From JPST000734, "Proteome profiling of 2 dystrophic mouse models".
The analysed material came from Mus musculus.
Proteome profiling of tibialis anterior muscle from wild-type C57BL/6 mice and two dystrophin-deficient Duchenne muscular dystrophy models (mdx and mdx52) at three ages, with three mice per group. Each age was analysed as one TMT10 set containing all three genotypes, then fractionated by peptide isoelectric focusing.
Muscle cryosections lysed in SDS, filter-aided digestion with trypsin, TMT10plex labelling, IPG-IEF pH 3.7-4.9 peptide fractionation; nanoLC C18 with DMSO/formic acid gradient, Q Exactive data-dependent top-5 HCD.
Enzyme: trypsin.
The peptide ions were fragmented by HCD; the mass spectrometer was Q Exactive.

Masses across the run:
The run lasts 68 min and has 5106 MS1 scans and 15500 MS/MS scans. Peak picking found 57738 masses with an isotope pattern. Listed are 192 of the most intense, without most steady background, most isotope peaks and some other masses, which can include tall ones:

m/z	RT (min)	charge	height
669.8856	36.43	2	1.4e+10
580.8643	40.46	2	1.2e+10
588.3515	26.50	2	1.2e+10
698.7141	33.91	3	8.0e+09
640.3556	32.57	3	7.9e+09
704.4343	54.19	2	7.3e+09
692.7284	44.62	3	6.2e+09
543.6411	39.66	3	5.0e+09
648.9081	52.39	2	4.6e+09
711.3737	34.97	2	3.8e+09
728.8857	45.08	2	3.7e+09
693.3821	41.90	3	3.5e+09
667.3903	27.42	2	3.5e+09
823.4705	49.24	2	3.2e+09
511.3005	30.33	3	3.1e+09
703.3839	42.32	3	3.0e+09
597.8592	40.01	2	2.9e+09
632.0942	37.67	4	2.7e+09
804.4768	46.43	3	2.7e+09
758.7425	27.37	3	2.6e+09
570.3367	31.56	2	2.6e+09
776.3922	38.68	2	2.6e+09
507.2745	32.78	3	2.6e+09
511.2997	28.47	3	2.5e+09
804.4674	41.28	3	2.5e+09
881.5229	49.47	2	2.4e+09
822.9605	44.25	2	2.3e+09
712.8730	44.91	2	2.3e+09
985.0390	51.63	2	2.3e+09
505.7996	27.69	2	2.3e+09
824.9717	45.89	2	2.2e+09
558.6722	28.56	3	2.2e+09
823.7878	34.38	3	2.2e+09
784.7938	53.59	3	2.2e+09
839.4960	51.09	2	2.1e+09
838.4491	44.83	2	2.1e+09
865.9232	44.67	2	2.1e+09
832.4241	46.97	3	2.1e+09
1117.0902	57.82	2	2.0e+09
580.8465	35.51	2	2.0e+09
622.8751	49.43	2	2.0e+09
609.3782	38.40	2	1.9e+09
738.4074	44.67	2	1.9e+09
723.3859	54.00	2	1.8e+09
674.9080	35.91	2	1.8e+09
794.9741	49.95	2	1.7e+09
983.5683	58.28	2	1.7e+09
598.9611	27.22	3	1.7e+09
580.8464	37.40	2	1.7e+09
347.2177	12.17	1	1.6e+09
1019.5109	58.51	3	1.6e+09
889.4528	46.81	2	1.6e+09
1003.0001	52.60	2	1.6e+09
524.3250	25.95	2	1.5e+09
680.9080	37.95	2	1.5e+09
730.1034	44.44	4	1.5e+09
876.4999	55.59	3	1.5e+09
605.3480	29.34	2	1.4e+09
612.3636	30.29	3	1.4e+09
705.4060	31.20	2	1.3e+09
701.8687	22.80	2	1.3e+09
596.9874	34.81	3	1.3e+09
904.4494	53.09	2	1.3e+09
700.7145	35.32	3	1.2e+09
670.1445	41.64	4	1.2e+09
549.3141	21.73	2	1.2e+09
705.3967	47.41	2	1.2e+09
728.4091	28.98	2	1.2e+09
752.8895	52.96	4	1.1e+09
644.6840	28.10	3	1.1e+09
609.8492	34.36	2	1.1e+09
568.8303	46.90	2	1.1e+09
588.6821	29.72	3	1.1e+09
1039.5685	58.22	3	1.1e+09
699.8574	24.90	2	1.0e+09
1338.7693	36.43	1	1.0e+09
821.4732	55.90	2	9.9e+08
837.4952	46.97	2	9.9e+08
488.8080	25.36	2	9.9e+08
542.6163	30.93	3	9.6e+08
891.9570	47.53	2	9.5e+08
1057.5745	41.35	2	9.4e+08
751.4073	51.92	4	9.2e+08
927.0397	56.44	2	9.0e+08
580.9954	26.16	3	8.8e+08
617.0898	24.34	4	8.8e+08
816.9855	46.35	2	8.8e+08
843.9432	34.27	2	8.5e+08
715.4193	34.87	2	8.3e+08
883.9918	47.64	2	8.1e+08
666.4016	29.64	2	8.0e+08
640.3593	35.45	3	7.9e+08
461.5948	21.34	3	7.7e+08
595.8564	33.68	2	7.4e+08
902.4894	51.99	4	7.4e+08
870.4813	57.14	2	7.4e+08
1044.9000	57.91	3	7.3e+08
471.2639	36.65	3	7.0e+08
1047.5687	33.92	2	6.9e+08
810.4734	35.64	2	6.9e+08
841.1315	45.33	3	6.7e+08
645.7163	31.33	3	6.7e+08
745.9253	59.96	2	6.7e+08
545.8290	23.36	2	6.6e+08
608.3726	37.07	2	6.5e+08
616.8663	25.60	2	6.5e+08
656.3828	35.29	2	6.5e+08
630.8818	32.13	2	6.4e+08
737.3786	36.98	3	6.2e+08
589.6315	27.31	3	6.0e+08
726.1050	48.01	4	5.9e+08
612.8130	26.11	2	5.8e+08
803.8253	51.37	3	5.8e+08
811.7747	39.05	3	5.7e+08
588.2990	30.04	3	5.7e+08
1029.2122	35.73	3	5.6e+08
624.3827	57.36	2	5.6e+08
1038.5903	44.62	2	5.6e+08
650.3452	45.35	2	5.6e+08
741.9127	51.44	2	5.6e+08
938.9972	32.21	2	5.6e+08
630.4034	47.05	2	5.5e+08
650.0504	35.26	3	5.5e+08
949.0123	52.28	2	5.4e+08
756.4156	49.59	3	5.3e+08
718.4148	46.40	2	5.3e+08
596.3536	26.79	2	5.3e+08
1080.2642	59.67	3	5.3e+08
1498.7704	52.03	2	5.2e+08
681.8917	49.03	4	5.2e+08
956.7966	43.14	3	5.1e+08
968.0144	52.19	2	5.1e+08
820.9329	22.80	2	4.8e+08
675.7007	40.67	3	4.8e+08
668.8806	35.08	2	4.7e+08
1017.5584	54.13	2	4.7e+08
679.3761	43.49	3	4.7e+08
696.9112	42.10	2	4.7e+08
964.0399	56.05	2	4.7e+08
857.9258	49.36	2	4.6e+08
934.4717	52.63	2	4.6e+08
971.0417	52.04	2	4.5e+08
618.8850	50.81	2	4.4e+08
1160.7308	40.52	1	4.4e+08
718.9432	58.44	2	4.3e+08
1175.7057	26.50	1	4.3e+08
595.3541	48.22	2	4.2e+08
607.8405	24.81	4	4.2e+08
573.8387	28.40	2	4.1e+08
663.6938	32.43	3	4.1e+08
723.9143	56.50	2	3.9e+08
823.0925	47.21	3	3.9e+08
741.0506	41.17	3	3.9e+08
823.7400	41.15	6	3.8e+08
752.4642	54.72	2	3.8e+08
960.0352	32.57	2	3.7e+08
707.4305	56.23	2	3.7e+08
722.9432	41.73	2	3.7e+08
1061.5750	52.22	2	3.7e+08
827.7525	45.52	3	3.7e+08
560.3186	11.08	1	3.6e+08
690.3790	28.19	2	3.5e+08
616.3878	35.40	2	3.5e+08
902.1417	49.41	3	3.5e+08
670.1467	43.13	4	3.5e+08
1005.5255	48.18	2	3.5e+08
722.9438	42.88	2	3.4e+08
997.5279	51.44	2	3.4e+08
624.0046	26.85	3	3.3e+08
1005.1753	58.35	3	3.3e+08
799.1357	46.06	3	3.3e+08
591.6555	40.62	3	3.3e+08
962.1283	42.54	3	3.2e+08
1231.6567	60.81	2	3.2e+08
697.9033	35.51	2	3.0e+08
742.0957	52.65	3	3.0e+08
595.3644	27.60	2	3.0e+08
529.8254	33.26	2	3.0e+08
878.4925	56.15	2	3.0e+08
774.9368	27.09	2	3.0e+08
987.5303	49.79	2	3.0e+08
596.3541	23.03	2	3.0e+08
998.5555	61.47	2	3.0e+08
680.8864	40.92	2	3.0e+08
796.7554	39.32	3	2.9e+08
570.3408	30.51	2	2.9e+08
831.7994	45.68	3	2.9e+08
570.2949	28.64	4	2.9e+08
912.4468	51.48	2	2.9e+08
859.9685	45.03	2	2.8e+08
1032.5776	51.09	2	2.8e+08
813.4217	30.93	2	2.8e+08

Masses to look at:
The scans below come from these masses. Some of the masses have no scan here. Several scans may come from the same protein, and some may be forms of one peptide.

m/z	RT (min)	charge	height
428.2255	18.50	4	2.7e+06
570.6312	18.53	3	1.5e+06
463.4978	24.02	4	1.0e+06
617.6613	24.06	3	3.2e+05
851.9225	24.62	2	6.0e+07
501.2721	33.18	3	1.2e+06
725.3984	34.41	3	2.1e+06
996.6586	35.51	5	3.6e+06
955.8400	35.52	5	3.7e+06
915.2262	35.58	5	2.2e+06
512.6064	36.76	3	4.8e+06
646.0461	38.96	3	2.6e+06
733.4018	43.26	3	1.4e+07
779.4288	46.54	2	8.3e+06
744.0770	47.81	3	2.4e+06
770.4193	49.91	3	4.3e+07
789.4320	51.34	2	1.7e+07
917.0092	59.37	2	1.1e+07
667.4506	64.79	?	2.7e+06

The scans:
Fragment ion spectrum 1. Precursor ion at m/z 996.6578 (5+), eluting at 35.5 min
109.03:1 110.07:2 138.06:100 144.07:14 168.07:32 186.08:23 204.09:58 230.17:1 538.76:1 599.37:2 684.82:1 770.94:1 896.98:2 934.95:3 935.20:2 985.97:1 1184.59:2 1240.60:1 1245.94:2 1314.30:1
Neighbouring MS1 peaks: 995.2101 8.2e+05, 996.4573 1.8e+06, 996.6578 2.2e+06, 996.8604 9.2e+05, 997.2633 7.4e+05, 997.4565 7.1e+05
Annotated peaks: none
Match: unknown

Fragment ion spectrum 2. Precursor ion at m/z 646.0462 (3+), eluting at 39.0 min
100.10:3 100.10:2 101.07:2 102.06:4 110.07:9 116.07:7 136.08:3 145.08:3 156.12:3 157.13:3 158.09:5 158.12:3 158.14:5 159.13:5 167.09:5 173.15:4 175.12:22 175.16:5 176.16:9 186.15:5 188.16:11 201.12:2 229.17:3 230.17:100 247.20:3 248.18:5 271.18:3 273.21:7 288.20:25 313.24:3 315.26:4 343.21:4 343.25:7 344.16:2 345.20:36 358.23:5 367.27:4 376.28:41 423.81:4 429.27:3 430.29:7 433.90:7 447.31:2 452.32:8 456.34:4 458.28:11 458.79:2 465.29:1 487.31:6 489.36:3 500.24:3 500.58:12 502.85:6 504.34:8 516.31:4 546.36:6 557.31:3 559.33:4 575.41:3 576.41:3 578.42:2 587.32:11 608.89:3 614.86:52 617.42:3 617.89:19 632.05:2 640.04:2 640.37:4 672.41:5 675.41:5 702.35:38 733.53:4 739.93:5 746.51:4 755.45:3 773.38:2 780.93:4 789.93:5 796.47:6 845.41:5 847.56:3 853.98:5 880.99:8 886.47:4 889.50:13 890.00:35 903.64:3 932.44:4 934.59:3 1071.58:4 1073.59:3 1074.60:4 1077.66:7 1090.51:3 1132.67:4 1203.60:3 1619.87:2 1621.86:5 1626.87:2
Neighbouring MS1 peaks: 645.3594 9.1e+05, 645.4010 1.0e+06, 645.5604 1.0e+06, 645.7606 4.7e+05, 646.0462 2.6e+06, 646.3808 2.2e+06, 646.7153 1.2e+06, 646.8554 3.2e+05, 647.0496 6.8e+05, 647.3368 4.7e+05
Annotated peaks:
* 376.28 = y1
* 733.53 = y2
* 367.27 = y2++
* 423.81 = y3++
* 903.64 = y4
* 452.32 = y4++
* 502.85 = y5++
* 546.36 = y6++
* 617.89 = y7++
* 675.41 = y8++
* 739.93 = y9++
* 796.47 = y10++
* 345.20 = b1
* 458.28 = b2
* 587.32 = b3
* 702.35 = b4
* 845.41 = b5
* 932.44 = b6
* 1090.51 = b8
* 1203.60 = b9
* 780.93 = b10++
* 608.89 = y7-H2O++
* 430.29 = a2
* 559.33 = a3
* 640.04 = prec-H2O+++
* 640.37 = prec-NH3+++
* 102.06 = Imm-E
* 230.17 = whole tag
Match: [TMT6plex]-DIEDE[Methyl]STGLK[TMT6plex]K[TMT6plex] (confidence 90%)
From: Leukocyte elastase inhibitor A (Serpinb1a, Q9D154) (or a close relative)

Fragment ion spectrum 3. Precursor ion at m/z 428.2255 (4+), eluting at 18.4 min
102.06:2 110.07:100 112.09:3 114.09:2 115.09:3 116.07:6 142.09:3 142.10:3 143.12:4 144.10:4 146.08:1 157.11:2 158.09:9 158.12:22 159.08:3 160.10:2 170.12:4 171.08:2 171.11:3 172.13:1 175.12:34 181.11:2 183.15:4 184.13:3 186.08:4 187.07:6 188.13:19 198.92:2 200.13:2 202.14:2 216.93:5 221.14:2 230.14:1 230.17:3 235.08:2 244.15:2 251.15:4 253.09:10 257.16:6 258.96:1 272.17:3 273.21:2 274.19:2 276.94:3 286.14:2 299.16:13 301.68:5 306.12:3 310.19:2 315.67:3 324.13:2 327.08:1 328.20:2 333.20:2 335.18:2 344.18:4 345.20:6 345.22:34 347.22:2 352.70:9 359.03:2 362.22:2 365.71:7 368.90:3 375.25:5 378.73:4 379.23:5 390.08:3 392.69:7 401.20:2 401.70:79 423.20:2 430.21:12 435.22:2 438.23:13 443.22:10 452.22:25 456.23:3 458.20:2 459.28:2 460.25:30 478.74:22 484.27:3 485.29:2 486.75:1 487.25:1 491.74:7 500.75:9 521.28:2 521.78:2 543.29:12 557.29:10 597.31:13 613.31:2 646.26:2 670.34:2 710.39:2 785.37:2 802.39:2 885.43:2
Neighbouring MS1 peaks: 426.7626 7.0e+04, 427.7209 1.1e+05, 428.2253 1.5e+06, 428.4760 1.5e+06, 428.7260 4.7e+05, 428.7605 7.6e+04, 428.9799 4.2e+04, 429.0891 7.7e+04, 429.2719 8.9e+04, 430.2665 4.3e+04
Annotated peaks:
* 175.12 = y1
* 274.19 = y2
* 345.22 = y3
* 460.25 = y4
* 597.31 = y5
* 299.16 = y5++
* 710.39 = y6
* 345.20 = b1
* 251.15 = b2++
* 315.67 = b3++
* 344.18 = b4++
* 802.39 = b5
* 401.70 = b5++
* 452.22 = b6++
* 500.75 = b7++
* 557.29 = b8++
* 157.11 = y1-H2O
* 158.09 = y1-NH3
* 257.16 = y2-NH3
* 328.20 = y3-NH3
* 484.27 = b2-NH3
* 613.31 = b3-NH3
* 670.34 = b4-NH3
* 335.18 = b4-H2O++
* 785.37 = b5-NH3
* 392.69 = b5-H2O++
* 885.43 = b6-H2O
* 491.74 = b7-H2O++
* 143.12 = internal AV-CO
* 159.08 = internal EG-CO
* 171.11 = internal AV
* 187.07 = internal EG
* 253.09 = internal HD
* 286.14 = internal DAV
* 324.13 = internal HDA
* 423.20 = internal HDAV
* 458.20 = internal REGD
* 102.06 = Imm-E
* 110.07 = Imm-H
* 112.09 = Imm-R-NH3
* 230.17 = whole tag
Match: [TMT6plex]-DREGDTPLHDAVR (confidence 99%)
From: Ankyrin repeat domain-containing protein 1 (Ankrd1, Q9CR42)

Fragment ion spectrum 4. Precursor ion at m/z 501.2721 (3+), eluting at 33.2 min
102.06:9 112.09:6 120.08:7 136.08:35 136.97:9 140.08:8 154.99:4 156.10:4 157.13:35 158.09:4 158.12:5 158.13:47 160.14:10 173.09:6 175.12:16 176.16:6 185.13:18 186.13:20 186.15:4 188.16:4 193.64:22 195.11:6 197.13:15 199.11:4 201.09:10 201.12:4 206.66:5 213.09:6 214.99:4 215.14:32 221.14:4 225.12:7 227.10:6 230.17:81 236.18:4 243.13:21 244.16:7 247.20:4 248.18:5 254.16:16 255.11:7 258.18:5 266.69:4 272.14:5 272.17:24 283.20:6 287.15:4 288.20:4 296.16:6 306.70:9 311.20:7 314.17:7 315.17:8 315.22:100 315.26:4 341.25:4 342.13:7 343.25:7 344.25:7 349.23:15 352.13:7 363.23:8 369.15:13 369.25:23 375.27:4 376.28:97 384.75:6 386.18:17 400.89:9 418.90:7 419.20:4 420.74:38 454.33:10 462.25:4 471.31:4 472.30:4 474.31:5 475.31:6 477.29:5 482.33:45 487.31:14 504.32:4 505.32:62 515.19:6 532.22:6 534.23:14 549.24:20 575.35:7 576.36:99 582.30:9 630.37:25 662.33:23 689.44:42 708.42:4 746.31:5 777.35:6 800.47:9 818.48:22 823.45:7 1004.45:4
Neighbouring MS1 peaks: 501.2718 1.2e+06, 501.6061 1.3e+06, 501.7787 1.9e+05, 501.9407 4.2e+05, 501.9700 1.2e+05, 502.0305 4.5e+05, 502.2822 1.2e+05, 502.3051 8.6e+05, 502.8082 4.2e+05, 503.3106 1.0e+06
Annotated peaks:
* 175.12 = y1
* 272.14 = y2
* 386.18 = y3
* 549.24 = y4
* 662.33 = y5
* 777.35 = y6
* 193.64 = b1++
* 363.23 = b4++
* 420.74 = b5++
* 477.29 = b6++
* 158.09 = y1-NH3
* 255.11 = y2-NH3
* 369.15 = y3-NH3
* 532.22 = y4-NH3
* 482.33 = b2-NH3
* 708.42 = b4-NH3
* 823.45 = b5-NH3
* 102.06 = Imm-E
* 112.09 = Imm-R-NH3
* 136.08 = Imm-Y
* 230.17 = whole tag
Match: [TMT6plex]-RLPEDLYND[Dehydrated]R (confidence 90%)
From: Cytochrome b-c1 complex subunit 7 (Uqcrb, Q9D855)

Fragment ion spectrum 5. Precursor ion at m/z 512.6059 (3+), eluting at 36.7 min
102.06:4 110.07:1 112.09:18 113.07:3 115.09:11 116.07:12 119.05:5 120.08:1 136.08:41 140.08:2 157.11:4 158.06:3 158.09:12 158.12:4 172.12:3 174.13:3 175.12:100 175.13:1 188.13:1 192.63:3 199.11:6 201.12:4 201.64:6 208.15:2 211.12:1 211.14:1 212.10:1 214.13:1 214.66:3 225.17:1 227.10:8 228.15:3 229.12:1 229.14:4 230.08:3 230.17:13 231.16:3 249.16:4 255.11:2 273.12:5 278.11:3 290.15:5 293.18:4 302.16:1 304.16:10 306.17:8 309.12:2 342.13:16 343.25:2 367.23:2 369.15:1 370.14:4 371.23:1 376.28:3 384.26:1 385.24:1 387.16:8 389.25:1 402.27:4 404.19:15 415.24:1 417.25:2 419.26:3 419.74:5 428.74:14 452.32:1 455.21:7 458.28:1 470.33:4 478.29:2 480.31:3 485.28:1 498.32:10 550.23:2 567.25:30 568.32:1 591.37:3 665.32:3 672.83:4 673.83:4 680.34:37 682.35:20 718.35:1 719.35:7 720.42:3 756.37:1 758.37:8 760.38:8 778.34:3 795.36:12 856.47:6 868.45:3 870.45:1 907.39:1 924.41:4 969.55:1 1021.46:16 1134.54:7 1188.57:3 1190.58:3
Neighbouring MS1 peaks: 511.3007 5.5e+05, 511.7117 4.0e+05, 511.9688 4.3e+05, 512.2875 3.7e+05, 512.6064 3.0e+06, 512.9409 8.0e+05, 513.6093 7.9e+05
Annotated peaks: none
Match: not identified

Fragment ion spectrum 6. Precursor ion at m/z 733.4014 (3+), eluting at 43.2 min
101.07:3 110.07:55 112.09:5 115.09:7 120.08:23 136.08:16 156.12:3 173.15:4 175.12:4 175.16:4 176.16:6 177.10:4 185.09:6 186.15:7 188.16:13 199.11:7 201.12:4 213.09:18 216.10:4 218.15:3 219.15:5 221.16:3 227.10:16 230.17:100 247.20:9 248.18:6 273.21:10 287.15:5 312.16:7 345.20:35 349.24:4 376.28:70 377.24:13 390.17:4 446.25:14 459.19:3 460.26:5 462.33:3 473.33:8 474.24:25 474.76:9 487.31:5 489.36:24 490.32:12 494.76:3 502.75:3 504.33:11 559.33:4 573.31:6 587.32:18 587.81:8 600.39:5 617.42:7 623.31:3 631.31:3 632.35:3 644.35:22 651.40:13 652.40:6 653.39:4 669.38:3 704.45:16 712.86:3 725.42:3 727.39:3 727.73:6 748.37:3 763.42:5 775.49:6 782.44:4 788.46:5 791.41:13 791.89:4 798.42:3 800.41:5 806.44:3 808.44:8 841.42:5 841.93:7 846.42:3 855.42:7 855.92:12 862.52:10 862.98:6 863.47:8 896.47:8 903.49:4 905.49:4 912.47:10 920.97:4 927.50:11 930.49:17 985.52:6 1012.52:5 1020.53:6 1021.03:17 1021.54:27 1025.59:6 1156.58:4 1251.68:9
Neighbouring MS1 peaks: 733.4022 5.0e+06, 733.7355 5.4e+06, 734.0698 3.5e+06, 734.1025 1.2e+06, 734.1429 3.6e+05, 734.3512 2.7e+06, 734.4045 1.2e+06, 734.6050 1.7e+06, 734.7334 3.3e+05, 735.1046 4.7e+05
Annotated peaks:
* 376.28 = y1
* 489.36 = y2
* 617.42 = y3
* 704.45 = y4
* 775.49 = y5
* 862.52 = y6
* 1025.59 = y7
* 1251.68 = y9
* 806.44 = y12++
* 862.98 = y13++
* 927.50 = y14++
* 345.20 = b1
* 474.24 = b2
* 587.32 = b3
* 644.35 = b4
* 791.41 = b5
* 855.42 = b13++
* 600.39 = y3-NH3
* 930.49 = b6-NH3
* 1156.58 = b8-NH3
* 846.42 = b13-H2O++
* 446.25 = a2
* 559.33 = a3
* 763.42 = a5
* 727.39 = prec-H2O+++
* 727.73 = prec-NH3+++
* 390.17 = internal PEY
* 101.07 = Imm-Q
* 112.09 = Imm-R-NH3
* 120.08 = Imm-F
* 136.08 = Imm-Y
* 230.17 = whole tag
* 855.92 = b13++ isotope
Match: [TMT6plex]-DELGFRPEYSASQLK[TMT6plex] (confidence 99%)
From: Poly [ADP-ribose] polymerase 1 (Parp1, P11103)

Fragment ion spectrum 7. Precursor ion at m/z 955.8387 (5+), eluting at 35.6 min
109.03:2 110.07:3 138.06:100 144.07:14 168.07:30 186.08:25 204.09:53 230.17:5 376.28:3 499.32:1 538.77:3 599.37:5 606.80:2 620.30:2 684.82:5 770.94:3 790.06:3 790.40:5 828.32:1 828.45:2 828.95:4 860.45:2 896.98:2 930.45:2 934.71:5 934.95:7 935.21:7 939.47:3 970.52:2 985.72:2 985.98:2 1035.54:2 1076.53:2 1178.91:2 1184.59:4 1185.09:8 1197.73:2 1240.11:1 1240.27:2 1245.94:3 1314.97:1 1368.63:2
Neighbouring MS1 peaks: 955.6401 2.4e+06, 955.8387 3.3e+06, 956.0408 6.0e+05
Annotated peaks: none
Match: no peptide assigned

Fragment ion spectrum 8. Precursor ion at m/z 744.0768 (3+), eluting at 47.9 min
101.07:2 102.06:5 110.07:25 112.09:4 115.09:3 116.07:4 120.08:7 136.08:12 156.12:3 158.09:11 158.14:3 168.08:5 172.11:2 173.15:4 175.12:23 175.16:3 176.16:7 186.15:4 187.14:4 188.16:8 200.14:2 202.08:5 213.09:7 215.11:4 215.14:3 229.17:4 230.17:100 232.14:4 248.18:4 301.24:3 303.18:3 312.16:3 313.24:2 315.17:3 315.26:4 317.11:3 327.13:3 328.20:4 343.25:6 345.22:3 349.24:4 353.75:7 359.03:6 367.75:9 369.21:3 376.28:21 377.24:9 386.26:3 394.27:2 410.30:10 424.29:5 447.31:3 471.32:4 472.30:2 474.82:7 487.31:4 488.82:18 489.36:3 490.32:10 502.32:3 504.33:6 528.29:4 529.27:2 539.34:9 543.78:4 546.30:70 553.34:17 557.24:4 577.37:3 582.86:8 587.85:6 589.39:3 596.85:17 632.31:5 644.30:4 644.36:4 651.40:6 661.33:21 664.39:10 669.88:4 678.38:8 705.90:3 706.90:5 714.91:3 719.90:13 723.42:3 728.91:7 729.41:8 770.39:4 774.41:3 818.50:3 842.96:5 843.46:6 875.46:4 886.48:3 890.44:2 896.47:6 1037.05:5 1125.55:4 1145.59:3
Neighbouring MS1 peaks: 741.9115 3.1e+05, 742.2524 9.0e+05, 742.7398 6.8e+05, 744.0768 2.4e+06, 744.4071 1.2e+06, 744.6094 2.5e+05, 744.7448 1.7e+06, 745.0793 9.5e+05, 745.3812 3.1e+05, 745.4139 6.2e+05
Annotated peaks:
* 175.12 = y1
* 232.14 = y2
* 345.22 = y3
* 546.30 = y5
* 661.33 = y6
* 774.41 = y7
* 875.46 = y8
* 1125.55 = y10
* 377.24 = b1
* 367.75 = b2++
* 424.29 = b3++
* 488.82 = b4++
* 553.34 = b5++
* 596.85 = b6++
* 678.38 = b7++
* 728.91 = b8++
* 842.96 = b10++
* 886.48 = b11++
* 158.09 = y1-NH3
* 215.11 = y2-NH3
* 328.20 = y3-NH3
* 528.29 = y5-H2O
* 529.27 = y5-NH3
* 644.30 = y6-NH3
* 587.85 = b6-H2O++
* 719.90 = b8-H2O++
* 349.24 = a1
* 187.14 = internal TL-CO
* 202.08 = internal SN
* 215.14 = internal TL
* 315.17 = internal SNL
* 317.11 = internal N[Deamidated]SN
* 102.06 = Imm-E
* 112.09 = Imm-R-NH3
* 120.08 = Imm-F
* 136.08 = Imm-Y
* 230.17 = whole tag
* 729.41 = b8++ isotope
* 843.46 = b10++ isotope
Match: [TMT6plex]-FK[TMT6plex]IEESYTLN[Deamidated]SNLGR (confidence 99%)
From: Leukocyte elastase inhibitor A (Serpinb1a, Q9D154)

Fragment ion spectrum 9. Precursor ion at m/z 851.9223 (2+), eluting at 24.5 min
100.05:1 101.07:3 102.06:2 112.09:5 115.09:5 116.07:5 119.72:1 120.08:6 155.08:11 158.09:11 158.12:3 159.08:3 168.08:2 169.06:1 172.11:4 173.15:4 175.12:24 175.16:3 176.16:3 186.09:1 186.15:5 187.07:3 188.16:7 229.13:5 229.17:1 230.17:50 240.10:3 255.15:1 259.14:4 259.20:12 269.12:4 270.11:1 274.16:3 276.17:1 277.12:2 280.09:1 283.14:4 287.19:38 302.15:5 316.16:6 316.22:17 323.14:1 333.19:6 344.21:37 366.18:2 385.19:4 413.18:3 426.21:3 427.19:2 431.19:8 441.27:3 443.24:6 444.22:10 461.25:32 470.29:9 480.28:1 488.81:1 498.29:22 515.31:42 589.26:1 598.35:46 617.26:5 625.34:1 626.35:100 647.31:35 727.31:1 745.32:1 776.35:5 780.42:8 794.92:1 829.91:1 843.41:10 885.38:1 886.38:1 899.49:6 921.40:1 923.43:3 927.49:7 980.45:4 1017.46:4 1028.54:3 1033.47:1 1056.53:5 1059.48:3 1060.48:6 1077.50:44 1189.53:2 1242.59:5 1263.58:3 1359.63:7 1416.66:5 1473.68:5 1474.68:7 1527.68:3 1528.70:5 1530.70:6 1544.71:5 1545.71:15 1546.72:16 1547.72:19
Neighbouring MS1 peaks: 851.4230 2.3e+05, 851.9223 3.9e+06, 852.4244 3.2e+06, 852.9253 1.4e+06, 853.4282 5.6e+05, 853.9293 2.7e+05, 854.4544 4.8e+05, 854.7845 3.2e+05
Annotated peaks:
* 175.12 = y1
* 276.17 = y2
* 333.19 = y3
* 461.25 = y4
* 647.31 = y6
* 776.35 = y7
* 923.43 = y8
* 980.45 = y9
* 1077.50 = y10
* 1359.63 = y13
* 1416.66 = y14
* 287.19 = b1
* 344.21 = b2
* 441.27 = b3
* 498.29 = b4
* 626.35 = b5
* 780.42 = b7
* 927.49 = b8
* 1056.53 = b9
* 1242.59 = b11
* 158.09 = y1-NH3
* 259.14 = y2-NH3
* 316.16 = y3-NH3
* 443.24 = y4-H2O
* 444.22 = y4-NH3
* 1059.48 = y10-H2O
* 1060.48 = y10-NH3
* 480.28 = b4-H2O
* 259.20 = a1
* 316.22 = a2
* 470.29 = a4
* 598.35 = a5
* 899.49 = a8
* 1028.54 = a9
* 843.41 = prec-NH3++
* 155.08 = internal GP
* 159.08 = internal GT
* 169.06 = internal EG-H2O
* 186.09 = internal GQ
* 187.07 = internal EG
* 277.12 = internal FE
* 283.14 = internal PGQ
* 302.15 = internal PGF
* 431.19 = internal PGFE
* 617.26 = internal PGFEGE
* 101.07 = Imm-Q
* 102.06 = Imm-E
* 112.09 = Imm-R-NH3
* 120.08 = Imm-F
* 230.17 = whole tag
Match: [TMT6plex]-GGPGQPGFEGEQGTR (confidence 99%)
From: Collagen, type VI, alpha 3 (Col6a3, J3QQ16)

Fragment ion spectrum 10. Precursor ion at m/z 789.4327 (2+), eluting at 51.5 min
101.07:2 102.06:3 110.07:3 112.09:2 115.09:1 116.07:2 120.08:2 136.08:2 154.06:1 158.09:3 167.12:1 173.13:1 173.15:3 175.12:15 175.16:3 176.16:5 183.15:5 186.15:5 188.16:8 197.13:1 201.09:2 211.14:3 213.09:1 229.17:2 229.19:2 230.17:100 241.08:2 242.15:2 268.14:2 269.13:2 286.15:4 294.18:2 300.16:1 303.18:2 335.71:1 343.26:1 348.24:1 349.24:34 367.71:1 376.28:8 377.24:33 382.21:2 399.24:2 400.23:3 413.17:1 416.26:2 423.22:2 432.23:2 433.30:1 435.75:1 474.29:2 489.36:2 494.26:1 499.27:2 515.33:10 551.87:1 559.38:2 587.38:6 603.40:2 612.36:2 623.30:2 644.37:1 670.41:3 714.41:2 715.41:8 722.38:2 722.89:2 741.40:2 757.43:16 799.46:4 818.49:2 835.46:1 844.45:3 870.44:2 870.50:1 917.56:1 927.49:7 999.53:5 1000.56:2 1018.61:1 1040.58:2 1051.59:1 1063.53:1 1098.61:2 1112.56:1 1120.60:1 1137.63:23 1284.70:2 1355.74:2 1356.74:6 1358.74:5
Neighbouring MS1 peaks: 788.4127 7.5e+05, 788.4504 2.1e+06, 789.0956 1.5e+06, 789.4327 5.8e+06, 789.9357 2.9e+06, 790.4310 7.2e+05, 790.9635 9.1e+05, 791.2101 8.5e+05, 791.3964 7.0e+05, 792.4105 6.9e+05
Annotated peaks:
* 175.12 = y1
* 303.18 = y2
* 416.26 = y3
* 515.33 = y4
* 644.37 = y5
* 715.41 = y6
* 844.45 = y7
* 377.24 = b1
* 474.29 = b2
* 587.38 = b3
* 1063.53 = b7
* 158.09 = y1-NH3
* 286.15 = y2-NH3
* 399.24 = y3-NH3
* 927.49 = y8-CH4SO
* 1040.58 = y9-CH4SO
* 1137.63 = y10-CH4SO
* 670.41 = b4-CH4SO
* 799.46 = b5-CH4SO
* 999.53 = b7-CH4SO
* 1098.61 = b8-CH4SO
* 349.24 = a1
* 559.38 = a3
* 757.43 = prec-CH4SO++
* 300.16 = internal AEV
* 101.07 = Imm-Q
* 102.06 = Imm-E
* 112.09 = Imm-R-NH3
* 120.08 = Imm-F
* 230.17 = whole tag
Match: [TMT6plex]-FPLM[Oxidation]EAEVLQR (confidence 99%)
From: Kelch-like protein 22 (Klhl22, Q99JN2)

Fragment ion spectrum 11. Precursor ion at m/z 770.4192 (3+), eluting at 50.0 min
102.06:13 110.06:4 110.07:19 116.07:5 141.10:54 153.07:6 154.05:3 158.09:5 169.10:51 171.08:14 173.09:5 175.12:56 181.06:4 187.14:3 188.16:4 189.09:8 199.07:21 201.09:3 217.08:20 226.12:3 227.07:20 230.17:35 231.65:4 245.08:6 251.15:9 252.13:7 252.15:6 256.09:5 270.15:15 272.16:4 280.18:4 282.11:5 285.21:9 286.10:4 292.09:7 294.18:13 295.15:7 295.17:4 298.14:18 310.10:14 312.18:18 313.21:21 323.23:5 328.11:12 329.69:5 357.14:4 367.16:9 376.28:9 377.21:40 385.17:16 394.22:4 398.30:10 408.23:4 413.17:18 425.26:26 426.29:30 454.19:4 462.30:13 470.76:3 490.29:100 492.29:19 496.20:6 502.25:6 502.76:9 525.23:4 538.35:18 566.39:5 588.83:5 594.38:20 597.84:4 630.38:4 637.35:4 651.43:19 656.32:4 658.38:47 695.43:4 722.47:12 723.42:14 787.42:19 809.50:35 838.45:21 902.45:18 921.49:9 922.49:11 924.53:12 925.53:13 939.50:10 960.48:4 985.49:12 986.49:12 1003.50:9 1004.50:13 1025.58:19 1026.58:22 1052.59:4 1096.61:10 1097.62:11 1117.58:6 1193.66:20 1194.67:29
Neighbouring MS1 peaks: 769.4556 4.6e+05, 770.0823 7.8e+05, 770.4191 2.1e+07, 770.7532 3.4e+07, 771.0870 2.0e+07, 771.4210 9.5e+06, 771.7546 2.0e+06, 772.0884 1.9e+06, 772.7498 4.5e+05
Annotated peaks:
* 175.12 = y1
* 312.18 = y2
* 425.26 = y3
* 538.35 = y4
* 651.43 = y5
* 722.47 = y6
* 809.50 = y7
* 924.53 = y8
* 1025.58 = y9
* 1096.61 = y10
* 1193.66 = y11
* 377.21 = b1
* 490.29 = b2
* 658.38 = b4
* 787.42 = b5
* 902.45 = b6
* 1003.50 = b7
* 158.09 = y1-NH3
* 295.15 = y2-NH3
* 408.23 = y3-NH3
* 426.29 = b2-CH4SO
* 594.38 = b4-CH4SO
* 838.45 = b6-CH4SO
* 939.50 = b7-CH4SO
* 985.49 = b7-H2O
* 1052.59 = b8-CH4SO
* 462.30 = a2
* 630.38 = a4
* 252.13 = internal PAT-H2O
* 270.15 = internal PAT
* 272.16 = internal SAL
* 298.14 = internal PAE
* 385.17 = internal PATD
* 413.17 = internal PAED
* 102.06 = Imm-E
* 110.07 = Imm-H
* 230.17 = whole tag
* 925.53 = y8 isotope
* 986.49 = b7-H2O isotope
* 1026.58 = y9 isotope
* 1097.62 = y10 isotope
* 1194.67 = y11 isotope
Match: [TMT6plex]-M[Oxidation]LPAEDTLPATDSALILHR (confidence 99%)
From: Alpha-mannosidase 2x (Man2a2, Q8BRK9)

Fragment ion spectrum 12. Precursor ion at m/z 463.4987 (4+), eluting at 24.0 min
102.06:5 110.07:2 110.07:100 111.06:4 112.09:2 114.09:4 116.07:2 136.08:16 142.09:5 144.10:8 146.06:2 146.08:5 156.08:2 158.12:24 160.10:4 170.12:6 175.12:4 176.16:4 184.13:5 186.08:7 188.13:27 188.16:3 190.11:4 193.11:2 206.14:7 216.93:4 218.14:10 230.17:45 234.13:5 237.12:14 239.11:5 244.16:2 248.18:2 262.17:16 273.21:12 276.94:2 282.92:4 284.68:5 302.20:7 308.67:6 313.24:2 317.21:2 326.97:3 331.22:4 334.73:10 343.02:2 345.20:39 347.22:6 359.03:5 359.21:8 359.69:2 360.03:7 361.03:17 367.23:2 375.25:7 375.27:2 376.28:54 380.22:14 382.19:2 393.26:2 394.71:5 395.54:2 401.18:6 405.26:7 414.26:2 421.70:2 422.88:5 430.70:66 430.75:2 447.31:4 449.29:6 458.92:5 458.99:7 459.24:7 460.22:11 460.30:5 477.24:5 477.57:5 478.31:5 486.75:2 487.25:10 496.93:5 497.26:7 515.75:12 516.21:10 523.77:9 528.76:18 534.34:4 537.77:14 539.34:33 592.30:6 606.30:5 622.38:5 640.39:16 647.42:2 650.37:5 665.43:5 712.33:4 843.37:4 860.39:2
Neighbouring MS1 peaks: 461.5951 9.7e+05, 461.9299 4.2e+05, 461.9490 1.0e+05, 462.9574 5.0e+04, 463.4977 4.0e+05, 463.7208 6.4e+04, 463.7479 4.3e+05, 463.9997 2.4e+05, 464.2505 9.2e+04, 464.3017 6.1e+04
Annotated peaks:
* 376.28 = y1
* 539.34 = y2
* 640.39 = y3
* 345.20 = b1
* 460.22 = b2
* 308.67 = b3++
* 860.39 = b5
* 430.70 = b5++
* 487.25 = b6++
* 537.77 = b7++
* 606.30 = b8++
* 622.38 = y3-H2O
* 380.22 = y4-H2O++
* 430.75 = y5-H2O++
* 843.37 = b5-NH3
* 421.70 = b5-H2O++
* 528.76 = b7-H2O++
* 458.99 = prec-H2O++++
* 459.24 = prec-NH3++++
* 239.11 = internal TH
* 401.18 = internal DRE
* 516.21 = internal DRED
* 102.06 = Imm-E
* 110.07 = Imm-H
* 112.09 = Imm-R-NH3
* 136.08 = Imm-Y
* 230.17 = whole tag
Match: [TMT6plex]-DDREDITHTYK[TMT6plex] (confidence 99%)
From: Protein-glutamine gamma-glutamyltransferase 2 (Tgm2, P21981)

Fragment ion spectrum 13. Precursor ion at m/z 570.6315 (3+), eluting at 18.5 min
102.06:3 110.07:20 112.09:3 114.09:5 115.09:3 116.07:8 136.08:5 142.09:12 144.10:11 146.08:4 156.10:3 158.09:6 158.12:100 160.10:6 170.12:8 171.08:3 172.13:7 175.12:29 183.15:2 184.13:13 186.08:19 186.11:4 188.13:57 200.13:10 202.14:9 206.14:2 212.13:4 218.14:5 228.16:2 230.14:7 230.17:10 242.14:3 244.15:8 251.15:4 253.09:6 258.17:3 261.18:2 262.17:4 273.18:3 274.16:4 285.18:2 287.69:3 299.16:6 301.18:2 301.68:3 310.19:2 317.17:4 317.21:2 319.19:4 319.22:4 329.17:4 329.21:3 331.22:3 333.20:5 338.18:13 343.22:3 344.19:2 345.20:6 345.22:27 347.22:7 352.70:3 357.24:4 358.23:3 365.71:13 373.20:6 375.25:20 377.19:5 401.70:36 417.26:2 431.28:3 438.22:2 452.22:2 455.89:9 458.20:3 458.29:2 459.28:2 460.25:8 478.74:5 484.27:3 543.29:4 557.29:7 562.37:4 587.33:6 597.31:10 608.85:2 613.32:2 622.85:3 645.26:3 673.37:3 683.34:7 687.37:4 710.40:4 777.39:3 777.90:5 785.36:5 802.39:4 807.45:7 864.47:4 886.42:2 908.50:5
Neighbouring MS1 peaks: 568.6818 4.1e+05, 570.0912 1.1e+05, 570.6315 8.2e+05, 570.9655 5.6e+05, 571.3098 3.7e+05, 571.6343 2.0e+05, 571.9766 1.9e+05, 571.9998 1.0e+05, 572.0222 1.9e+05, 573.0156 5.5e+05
The same neutral mass as scan 3, in a different charge state and at about the same time. Shared peaks include scan 3's b6++, b8++, y1, y3, y4, y5, y5++ and y6.
Annotated peaks:
* 175.12 = y1
* 345.22 = y3
* 460.25 = y4
* 597.31 = y5
* 299.16 = y5++
* 710.40 = y6
* 807.45 = y7
* 908.50 = y8
* 345.20 = b1
* 251.15 = b2++
* 687.37 = b4
* 344.19 = b4++
* 802.39 = b5
* 401.70 = b5++
* 452.22 = b6++
* 557.29 = b8++
* 683.34 = b10++
* 158.09 = y1-NH3
* 484.27 = b2-NH3
* 613.32 = b3-NH3
* 785.36 = b5-NH3
* 886.42 = b6-NH3
* 458.20 = internal REGD
* 102.06 = Imm-E
* 110.07 = Imm-H
* 112.09 = Imm-R-NH3
* 230.17 = whole tag
Match: [TMT6plex]-DREGDTPLHDAVR (confidence 99%)
From: Ankyrin repeat domain-containing protein 1 (Ankrd1, Q9CR42)

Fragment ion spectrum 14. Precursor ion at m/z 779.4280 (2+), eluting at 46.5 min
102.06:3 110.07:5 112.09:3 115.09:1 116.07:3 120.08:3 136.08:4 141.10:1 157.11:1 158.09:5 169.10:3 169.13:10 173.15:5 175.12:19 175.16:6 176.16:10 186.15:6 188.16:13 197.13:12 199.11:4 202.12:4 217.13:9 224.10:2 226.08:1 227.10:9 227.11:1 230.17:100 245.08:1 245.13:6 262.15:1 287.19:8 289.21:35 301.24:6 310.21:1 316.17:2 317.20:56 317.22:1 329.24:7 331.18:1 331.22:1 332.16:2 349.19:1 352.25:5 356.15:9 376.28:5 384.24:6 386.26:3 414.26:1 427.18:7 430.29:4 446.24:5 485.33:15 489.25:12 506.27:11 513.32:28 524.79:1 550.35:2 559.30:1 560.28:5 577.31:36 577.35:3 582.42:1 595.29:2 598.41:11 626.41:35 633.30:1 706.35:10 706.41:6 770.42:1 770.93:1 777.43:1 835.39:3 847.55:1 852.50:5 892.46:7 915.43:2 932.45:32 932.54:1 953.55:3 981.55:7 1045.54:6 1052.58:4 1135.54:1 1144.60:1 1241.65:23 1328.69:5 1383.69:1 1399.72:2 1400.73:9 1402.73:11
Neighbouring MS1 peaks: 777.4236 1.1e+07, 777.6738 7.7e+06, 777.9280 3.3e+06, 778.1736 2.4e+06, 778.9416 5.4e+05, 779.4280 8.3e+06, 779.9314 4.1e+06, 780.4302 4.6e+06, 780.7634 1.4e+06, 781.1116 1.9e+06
Annotated peaks:
* 175.12 = y1
* 262.15 = y2
* 506.27 = y4
* 577.31 = y5
* 706.35 = y6
* 835.39 = y7
* 932.45 = y8
* 1045.54 = y9
* 1144.60 = y10
* 1241.65 = y11
* 317.20 = b1
* 414.26 = b2
* 513.32 = b3
* 626.41 = b4
* 852.50 = b6
* 981.55 = b7
* 1052.58 = b8
* 157.11 = y1-H2O
* 158.09 = y1-NH3
* 245.13 = y2-NH3
* 489.25 = y4-NH3
* 559.30 = y5-H2O
* 560.28 = y5-NH3
* 915.43 = y8-NH3
* 289.21 = a1
* 386.26 = a2
* 485.33 = a3
* 598.41 = a4
* 953.55 = a7
* 770.42 = prec-H2O++
* 141.10 = internal AP-CO
* 169.10 = internal AP
* 169.13 = internal PV-CO
* 197.13 = internal PV
* 199.11 = internal PE-CO
* 227.10 = internal PE
* 310.21 = internal PVL
* 316.17 = internal APF
* 332.16 = internal PFS
* 356.15 = internal PEE
* 427.18 = internal PEEA
* 102.06 = Imm-E
* 112.09 = Imm-R-NH3
* 120.08 = Imm-F
* 230.17 = whole tag
* 770.93 = prec-H2O++ isotope
Match: [TMT6plex]-SPVLPEEAPFSR (confidence 99%)
From: Protein phosphatase 1 regulatory subunit 12C (Ppp1r12c, Q3UMT1)

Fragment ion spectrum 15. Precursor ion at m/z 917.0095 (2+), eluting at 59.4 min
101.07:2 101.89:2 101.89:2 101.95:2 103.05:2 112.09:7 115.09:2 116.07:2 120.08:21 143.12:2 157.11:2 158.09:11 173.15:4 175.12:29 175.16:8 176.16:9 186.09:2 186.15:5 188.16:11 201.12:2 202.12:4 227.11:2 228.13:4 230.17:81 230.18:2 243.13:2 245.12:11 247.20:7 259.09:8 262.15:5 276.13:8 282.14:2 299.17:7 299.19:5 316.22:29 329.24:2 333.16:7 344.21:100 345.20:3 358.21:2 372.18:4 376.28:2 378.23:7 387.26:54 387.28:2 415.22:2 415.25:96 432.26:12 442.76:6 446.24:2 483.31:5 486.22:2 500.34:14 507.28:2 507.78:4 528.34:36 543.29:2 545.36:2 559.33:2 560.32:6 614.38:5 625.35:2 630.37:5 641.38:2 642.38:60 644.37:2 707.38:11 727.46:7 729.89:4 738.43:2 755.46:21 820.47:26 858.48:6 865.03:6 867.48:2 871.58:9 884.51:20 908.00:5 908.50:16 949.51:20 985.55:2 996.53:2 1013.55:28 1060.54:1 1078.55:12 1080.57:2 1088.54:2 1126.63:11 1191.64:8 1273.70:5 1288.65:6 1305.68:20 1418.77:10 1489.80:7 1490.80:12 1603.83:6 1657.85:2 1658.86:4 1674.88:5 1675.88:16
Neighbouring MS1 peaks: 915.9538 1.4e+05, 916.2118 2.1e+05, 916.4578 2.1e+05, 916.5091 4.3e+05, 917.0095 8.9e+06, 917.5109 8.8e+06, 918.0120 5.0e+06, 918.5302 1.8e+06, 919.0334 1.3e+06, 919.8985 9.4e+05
Annotated peaks:
* 175.12 = y1
* 262.15 = y2
* 432.26 = y4
* 560.32 = y5
* 707.38 = y6
* 820.47 = y7
* 949.51 = y8
* 1078.55 = y9
* 1191.64 = y10
* 1305.68 = y11
* 1418.77 = y12
* 1489.80 = y13
* 344.21 = b1
* 415.25 = b2
* 528.34 = b3
* 642.38 = b4
* 755.46 = b5
* 884.51 = b6
* 1013.55 = b7
* 1126.63 = b8
* 1273.70 = b9
* 157.11 = y1-H2O
* 158.09 = y1-NH3
* 245.12 = y2-NH3
* 358.21 = y3-NH3
* 543.29 = y5-NH3
* 1060.54 = y9-H2O
* 1288.65 = y11-NH3
* 625.35 = b4-NH3
* 738.43 = b5-NH3
* 867.48 = b6-NH3
* 316.22 = a1
* 387.26 = a2
* 500.34 = a3
* 614.38 = a4
* 727.46 = a5
* 985.55 = a7
* 908.00 = prec-H2O++
* 908.50 = prec-NH3++
* 186.09 = internal QG
* 201.12 = internal IS
* 228.13 = internal IN
* 243.13 = internal IE
* 259.09 = internal EE
* 276.13 = internal FQ
* 299.17 = internal AIN
* 333.16 = internal FQG
* 372.18 = internal IEE
* 446.24 = internal LFQG
* 486.22 = internal NIEE
* 101.07 = Imm-Q
* 112.09 = Imm-R-NH3
* 120.08 = Imm-F
* 230.17 = whole tag
* 1490.80 = y13 isotope
Match: [TMT6plex]-NAINIEELFQGISR (confidence 99%)
From: Ras-related protein Rab-31 (Rab31, Q921E2)

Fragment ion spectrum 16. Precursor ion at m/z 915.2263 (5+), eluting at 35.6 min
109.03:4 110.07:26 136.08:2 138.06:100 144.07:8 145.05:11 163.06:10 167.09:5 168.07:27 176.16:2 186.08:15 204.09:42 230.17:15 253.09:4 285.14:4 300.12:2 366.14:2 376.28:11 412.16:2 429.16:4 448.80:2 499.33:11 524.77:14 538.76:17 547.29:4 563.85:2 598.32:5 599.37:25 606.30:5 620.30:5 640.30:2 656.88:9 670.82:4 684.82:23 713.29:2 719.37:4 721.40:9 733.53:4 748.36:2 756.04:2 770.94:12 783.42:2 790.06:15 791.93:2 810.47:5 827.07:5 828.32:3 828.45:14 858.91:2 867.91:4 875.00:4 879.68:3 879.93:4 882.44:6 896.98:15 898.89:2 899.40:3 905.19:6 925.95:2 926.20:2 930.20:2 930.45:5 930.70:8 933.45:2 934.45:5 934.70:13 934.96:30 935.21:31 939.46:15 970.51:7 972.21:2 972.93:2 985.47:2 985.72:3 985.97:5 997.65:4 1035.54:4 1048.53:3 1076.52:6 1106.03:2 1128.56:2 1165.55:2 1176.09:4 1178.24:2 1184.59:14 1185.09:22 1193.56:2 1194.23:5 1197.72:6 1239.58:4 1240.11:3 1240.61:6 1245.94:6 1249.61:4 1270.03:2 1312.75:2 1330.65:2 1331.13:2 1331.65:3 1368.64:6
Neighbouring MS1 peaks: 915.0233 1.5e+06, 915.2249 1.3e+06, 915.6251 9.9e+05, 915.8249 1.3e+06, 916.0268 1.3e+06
Annotated peaks:
* 376.28 = y1
* 733.53 = y2
* 448.80 = y3++
* 997.65 = y4
* 499.33 = y4++
* 563.85 = y5++
* 1197.72 = y6
* 599.37 = y6++
* 1312.75 = y7
* 656.88 = y7++
* 721.40 = y8++
* 770.94 = y9++
* 828.45 = y10++
* 896.98 = y11++
* 598.32 = y11+++
* 970.51 = y12++
* 1165.55 = b8
* 138.06 = oxonium HexNAc fragment
* 144.07 = oxonium HexNAc fragment
* 168.07 = oxonium HexNAc-2H2O
* 186.08 = oxonium HexNAc-H2O
* 204.09 = oxonium HexNAc
* 366.14 = oxonium HexHexNAc
* 879.93 = Y0++++
* 930.70 = Y1++++
* 1240.61 = Y1+++
* 253.09 = internal HD
* 285.14 = internal FH
* 110.07 = Imm-H
* 136.08 = Imm-Y
* 230.17 = whole tag
Match: [TMT6plex]-N[Glycan:HexNAc2Hex4]ATYGHYEPGEEFHDVEDAETYK[TMT6plex]K[TMT6plex] isolated at M+1 (confidence 90%)
From: Reticulocalbin-3 (Rcn3, Q8BH97)

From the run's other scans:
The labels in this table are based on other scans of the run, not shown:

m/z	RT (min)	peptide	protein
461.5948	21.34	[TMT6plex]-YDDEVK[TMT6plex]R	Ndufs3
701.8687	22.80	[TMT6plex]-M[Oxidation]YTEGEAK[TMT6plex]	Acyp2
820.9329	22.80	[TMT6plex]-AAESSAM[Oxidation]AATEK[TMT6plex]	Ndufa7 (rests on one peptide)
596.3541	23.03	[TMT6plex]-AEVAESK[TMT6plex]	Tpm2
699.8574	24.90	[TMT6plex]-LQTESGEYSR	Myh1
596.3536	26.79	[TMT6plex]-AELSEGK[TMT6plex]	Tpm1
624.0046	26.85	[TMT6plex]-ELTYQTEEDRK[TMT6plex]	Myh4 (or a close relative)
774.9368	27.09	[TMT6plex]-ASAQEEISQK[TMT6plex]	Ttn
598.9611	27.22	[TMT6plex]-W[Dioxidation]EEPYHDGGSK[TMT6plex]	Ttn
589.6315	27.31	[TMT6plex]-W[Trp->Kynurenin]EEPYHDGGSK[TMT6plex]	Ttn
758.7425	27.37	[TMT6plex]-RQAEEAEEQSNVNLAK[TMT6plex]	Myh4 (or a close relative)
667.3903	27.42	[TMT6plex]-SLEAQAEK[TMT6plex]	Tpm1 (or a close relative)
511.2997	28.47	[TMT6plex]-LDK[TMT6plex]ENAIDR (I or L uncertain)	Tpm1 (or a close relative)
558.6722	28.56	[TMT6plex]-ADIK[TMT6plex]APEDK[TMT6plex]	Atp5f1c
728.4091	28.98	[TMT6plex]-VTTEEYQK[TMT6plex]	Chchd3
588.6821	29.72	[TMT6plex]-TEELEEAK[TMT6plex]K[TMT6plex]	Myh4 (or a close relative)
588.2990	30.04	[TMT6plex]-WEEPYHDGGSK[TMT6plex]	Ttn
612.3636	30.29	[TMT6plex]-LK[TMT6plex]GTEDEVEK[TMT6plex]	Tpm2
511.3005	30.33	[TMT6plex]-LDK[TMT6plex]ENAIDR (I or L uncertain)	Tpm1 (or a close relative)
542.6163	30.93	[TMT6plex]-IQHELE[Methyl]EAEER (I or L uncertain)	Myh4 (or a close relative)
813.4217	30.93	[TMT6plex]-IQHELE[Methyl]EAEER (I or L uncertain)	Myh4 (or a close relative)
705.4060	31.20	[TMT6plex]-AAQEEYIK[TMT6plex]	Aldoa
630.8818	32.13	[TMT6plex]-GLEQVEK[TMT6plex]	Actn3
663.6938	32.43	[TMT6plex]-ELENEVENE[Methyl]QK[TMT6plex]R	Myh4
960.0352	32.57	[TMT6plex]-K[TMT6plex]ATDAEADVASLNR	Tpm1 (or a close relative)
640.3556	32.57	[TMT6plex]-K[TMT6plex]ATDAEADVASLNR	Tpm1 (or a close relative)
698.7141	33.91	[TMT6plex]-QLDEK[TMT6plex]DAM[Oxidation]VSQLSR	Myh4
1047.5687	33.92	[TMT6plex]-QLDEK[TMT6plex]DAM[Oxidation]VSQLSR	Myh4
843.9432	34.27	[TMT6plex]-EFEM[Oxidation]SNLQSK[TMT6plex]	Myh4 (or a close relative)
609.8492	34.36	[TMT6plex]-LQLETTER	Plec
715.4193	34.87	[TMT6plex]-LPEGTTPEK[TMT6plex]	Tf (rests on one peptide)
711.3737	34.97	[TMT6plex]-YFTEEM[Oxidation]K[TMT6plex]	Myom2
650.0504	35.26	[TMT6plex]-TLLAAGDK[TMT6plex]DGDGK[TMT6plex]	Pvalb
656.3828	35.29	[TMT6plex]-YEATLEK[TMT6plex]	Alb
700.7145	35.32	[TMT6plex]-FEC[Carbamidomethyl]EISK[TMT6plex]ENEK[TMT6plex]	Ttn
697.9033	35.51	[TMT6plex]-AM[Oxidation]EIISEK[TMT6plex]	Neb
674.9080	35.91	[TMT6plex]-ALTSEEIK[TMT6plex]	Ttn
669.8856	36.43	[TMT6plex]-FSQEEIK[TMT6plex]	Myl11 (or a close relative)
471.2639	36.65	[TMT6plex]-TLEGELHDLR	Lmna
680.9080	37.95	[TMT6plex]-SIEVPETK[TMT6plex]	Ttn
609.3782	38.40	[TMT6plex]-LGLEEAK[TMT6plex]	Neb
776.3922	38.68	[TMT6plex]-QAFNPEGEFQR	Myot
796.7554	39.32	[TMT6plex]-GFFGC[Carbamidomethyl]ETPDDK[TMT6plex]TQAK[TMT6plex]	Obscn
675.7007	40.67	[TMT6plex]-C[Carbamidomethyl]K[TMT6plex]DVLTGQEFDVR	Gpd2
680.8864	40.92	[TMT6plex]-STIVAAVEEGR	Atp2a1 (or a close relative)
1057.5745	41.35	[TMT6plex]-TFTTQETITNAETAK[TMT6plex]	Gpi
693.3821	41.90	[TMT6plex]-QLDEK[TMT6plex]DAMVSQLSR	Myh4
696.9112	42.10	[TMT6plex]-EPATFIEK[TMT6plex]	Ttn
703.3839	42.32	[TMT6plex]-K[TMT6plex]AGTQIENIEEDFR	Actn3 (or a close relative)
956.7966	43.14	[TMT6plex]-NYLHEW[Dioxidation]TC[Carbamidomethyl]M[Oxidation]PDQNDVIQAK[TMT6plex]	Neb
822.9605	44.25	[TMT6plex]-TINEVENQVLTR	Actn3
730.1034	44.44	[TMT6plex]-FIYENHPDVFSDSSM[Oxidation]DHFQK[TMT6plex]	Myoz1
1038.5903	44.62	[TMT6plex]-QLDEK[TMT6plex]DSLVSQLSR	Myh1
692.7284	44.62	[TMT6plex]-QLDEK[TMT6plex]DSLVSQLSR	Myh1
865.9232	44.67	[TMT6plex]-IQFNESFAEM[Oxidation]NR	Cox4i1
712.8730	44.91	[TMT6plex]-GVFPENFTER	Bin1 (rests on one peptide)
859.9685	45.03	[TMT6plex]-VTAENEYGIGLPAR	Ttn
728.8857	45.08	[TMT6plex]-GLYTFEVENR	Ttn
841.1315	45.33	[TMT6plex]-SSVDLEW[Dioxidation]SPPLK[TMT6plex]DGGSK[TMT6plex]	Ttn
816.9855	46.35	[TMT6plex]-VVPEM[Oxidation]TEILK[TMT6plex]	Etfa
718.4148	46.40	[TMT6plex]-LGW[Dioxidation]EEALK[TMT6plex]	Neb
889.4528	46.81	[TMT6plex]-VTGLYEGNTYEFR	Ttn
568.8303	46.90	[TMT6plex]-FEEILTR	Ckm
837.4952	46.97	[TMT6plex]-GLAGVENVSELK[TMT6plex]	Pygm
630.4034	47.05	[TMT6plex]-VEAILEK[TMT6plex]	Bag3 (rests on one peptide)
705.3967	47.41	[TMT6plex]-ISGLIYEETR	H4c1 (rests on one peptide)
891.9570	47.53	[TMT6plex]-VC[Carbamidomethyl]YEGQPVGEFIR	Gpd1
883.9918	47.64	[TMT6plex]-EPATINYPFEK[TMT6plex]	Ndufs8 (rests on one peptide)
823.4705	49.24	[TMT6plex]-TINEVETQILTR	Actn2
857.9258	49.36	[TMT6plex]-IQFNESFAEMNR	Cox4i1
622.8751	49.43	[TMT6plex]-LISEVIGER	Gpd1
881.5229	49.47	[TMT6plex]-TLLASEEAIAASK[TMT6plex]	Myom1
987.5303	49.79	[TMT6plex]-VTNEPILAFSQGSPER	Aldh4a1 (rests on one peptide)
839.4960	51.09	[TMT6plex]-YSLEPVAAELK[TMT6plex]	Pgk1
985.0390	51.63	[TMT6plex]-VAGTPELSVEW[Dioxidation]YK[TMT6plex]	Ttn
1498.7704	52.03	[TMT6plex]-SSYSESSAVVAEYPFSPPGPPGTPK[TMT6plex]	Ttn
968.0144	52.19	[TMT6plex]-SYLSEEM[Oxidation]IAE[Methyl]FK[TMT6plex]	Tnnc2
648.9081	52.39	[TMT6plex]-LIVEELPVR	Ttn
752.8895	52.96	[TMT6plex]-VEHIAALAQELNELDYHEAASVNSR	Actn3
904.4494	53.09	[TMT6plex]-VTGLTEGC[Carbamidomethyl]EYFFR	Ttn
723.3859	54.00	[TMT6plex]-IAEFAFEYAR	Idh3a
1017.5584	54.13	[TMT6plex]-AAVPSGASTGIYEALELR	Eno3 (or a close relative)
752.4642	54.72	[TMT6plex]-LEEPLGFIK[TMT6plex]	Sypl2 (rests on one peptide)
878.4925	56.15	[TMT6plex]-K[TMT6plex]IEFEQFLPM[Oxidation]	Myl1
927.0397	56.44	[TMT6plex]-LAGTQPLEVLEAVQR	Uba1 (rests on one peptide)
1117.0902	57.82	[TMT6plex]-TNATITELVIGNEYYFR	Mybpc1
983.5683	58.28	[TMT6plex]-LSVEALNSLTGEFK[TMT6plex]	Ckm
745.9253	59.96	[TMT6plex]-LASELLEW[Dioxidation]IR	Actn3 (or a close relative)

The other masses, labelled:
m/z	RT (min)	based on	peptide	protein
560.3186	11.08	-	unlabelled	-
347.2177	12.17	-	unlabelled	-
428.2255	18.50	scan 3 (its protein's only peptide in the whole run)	[TMT6plex]-DREGDTPLHDAVR	Ankrd1 (rests on one peptide)
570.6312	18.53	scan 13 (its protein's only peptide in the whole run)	[TMT6plex]-DREGDTPLHDAVR	Ankrd1 (rests on one peptide)
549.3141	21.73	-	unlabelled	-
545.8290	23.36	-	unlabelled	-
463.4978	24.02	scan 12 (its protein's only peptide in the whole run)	[TMT6plex]-DDREDITHTYK[TMT6plex]	Tgm2 (rests on one peptide)
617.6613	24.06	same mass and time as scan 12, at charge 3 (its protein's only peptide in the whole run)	[TMT6plex]-DDREDITHTYK[TMT6plex]	Tgm2 (rests on one peptide)
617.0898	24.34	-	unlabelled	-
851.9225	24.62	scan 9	[TMT6plex]-GGPGQPGFEGEQGTR	Col6a3
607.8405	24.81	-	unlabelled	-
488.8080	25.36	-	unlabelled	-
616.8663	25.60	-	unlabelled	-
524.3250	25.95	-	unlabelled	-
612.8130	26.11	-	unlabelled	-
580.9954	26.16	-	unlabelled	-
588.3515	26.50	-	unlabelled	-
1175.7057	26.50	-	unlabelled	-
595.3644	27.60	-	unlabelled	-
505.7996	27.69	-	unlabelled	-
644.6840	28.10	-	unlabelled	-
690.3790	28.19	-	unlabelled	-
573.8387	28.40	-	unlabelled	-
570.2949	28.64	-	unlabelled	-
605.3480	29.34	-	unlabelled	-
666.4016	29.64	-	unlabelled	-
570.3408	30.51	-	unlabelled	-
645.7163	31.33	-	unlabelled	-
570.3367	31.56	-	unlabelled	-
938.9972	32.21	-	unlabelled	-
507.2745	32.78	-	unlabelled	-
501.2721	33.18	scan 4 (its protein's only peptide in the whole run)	[TMT6plex]-RLPEDLYND[Dehydrated]R	Uqcrb (rests on one peptide)
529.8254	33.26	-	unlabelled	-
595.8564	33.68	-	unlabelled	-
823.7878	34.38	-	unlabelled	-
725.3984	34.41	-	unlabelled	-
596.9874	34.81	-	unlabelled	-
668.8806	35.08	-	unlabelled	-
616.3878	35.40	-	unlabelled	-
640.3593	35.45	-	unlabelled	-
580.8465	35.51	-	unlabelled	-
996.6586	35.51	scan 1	unlabelled	-
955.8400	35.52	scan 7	unlabelled	-
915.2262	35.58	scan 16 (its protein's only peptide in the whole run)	[TMT6plex]-N[Glycan:HexNAc2Hex4]ATYGHYEPGEEFHDVEDAETYK[TMT6plex]K[TMT6plex] isolated at M+1	Rcn3 (rests on one peptide)
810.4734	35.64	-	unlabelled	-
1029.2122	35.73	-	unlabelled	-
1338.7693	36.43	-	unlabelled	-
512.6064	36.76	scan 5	unlabelled	-
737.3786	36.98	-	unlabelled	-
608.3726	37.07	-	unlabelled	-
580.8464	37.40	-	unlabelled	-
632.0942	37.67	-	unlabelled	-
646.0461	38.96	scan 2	[TMT6plex]-DIEDE[Methyl]STGLK[TMT6plex]K[TMT6plex]	Serpinb1a (or a close relative)
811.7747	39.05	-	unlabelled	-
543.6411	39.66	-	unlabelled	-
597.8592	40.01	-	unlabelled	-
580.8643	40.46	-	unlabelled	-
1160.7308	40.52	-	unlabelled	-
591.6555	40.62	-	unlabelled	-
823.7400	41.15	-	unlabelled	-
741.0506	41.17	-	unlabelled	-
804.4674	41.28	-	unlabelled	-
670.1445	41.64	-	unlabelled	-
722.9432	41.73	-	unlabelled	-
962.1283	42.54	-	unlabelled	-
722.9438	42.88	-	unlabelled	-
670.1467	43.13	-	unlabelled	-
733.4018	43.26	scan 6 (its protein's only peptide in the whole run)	[TMT6plex]-DELGFRPEYSASQLK[TMT6plex]	Parp1 (rests on one peptide)
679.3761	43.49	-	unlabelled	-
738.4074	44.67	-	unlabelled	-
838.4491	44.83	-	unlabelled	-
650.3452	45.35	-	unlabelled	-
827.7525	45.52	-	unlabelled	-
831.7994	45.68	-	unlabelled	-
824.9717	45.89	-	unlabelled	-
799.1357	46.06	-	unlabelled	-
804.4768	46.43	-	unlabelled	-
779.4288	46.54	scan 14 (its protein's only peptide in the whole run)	[TMT6plex]-SPVLPEEAPFSR	Ppp1r12c (rests on one peptide)
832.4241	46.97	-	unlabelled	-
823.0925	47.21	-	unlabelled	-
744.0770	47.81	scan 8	[TMT6plex]-FK[TMT6plex]IEESYTLN[Deamidated]SNLGR	Serpinb1a
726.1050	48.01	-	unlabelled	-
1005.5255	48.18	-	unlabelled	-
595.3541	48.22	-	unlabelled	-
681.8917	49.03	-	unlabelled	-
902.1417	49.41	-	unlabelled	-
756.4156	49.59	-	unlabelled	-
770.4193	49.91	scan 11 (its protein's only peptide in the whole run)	[TMT6plex]-M[Oxidation]LPAEDTLPATDSALILHR	Man2a2 (rests on one peptide)
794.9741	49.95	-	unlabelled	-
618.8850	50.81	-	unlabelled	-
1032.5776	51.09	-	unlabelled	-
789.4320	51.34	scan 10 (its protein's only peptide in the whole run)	[TMT6plex]-FPLM[Oxidation]EAEVLQR	Klhl22 (rests on one peptide)
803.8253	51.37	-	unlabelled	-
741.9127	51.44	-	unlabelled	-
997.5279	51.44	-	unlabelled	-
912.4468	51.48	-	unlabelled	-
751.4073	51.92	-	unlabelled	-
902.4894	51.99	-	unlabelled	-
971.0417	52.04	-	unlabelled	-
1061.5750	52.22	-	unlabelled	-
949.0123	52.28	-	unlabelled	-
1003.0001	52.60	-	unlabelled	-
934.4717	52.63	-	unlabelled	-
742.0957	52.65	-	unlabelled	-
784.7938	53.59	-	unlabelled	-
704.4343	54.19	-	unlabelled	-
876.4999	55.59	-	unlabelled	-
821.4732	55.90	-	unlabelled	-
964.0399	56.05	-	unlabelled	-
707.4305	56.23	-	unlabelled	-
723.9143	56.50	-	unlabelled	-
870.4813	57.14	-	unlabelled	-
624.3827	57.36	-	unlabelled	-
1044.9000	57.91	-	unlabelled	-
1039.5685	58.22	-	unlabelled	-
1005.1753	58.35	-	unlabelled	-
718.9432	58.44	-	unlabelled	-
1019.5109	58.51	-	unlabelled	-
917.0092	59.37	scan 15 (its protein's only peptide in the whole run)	[TMT6plex]-NAINIEELFQGISR	Rab31 (rests on one peptide)
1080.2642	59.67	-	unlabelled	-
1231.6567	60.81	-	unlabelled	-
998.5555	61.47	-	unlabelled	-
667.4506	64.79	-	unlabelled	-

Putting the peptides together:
- Scans 2 and 8: 2 peptides of Leukocyte elastase inhibitor A (Serpinb1a, Q9D154). These scans cover residues 235-245 and 276-290 of its 379 residues. 1 of the peptides could also come from a close relative.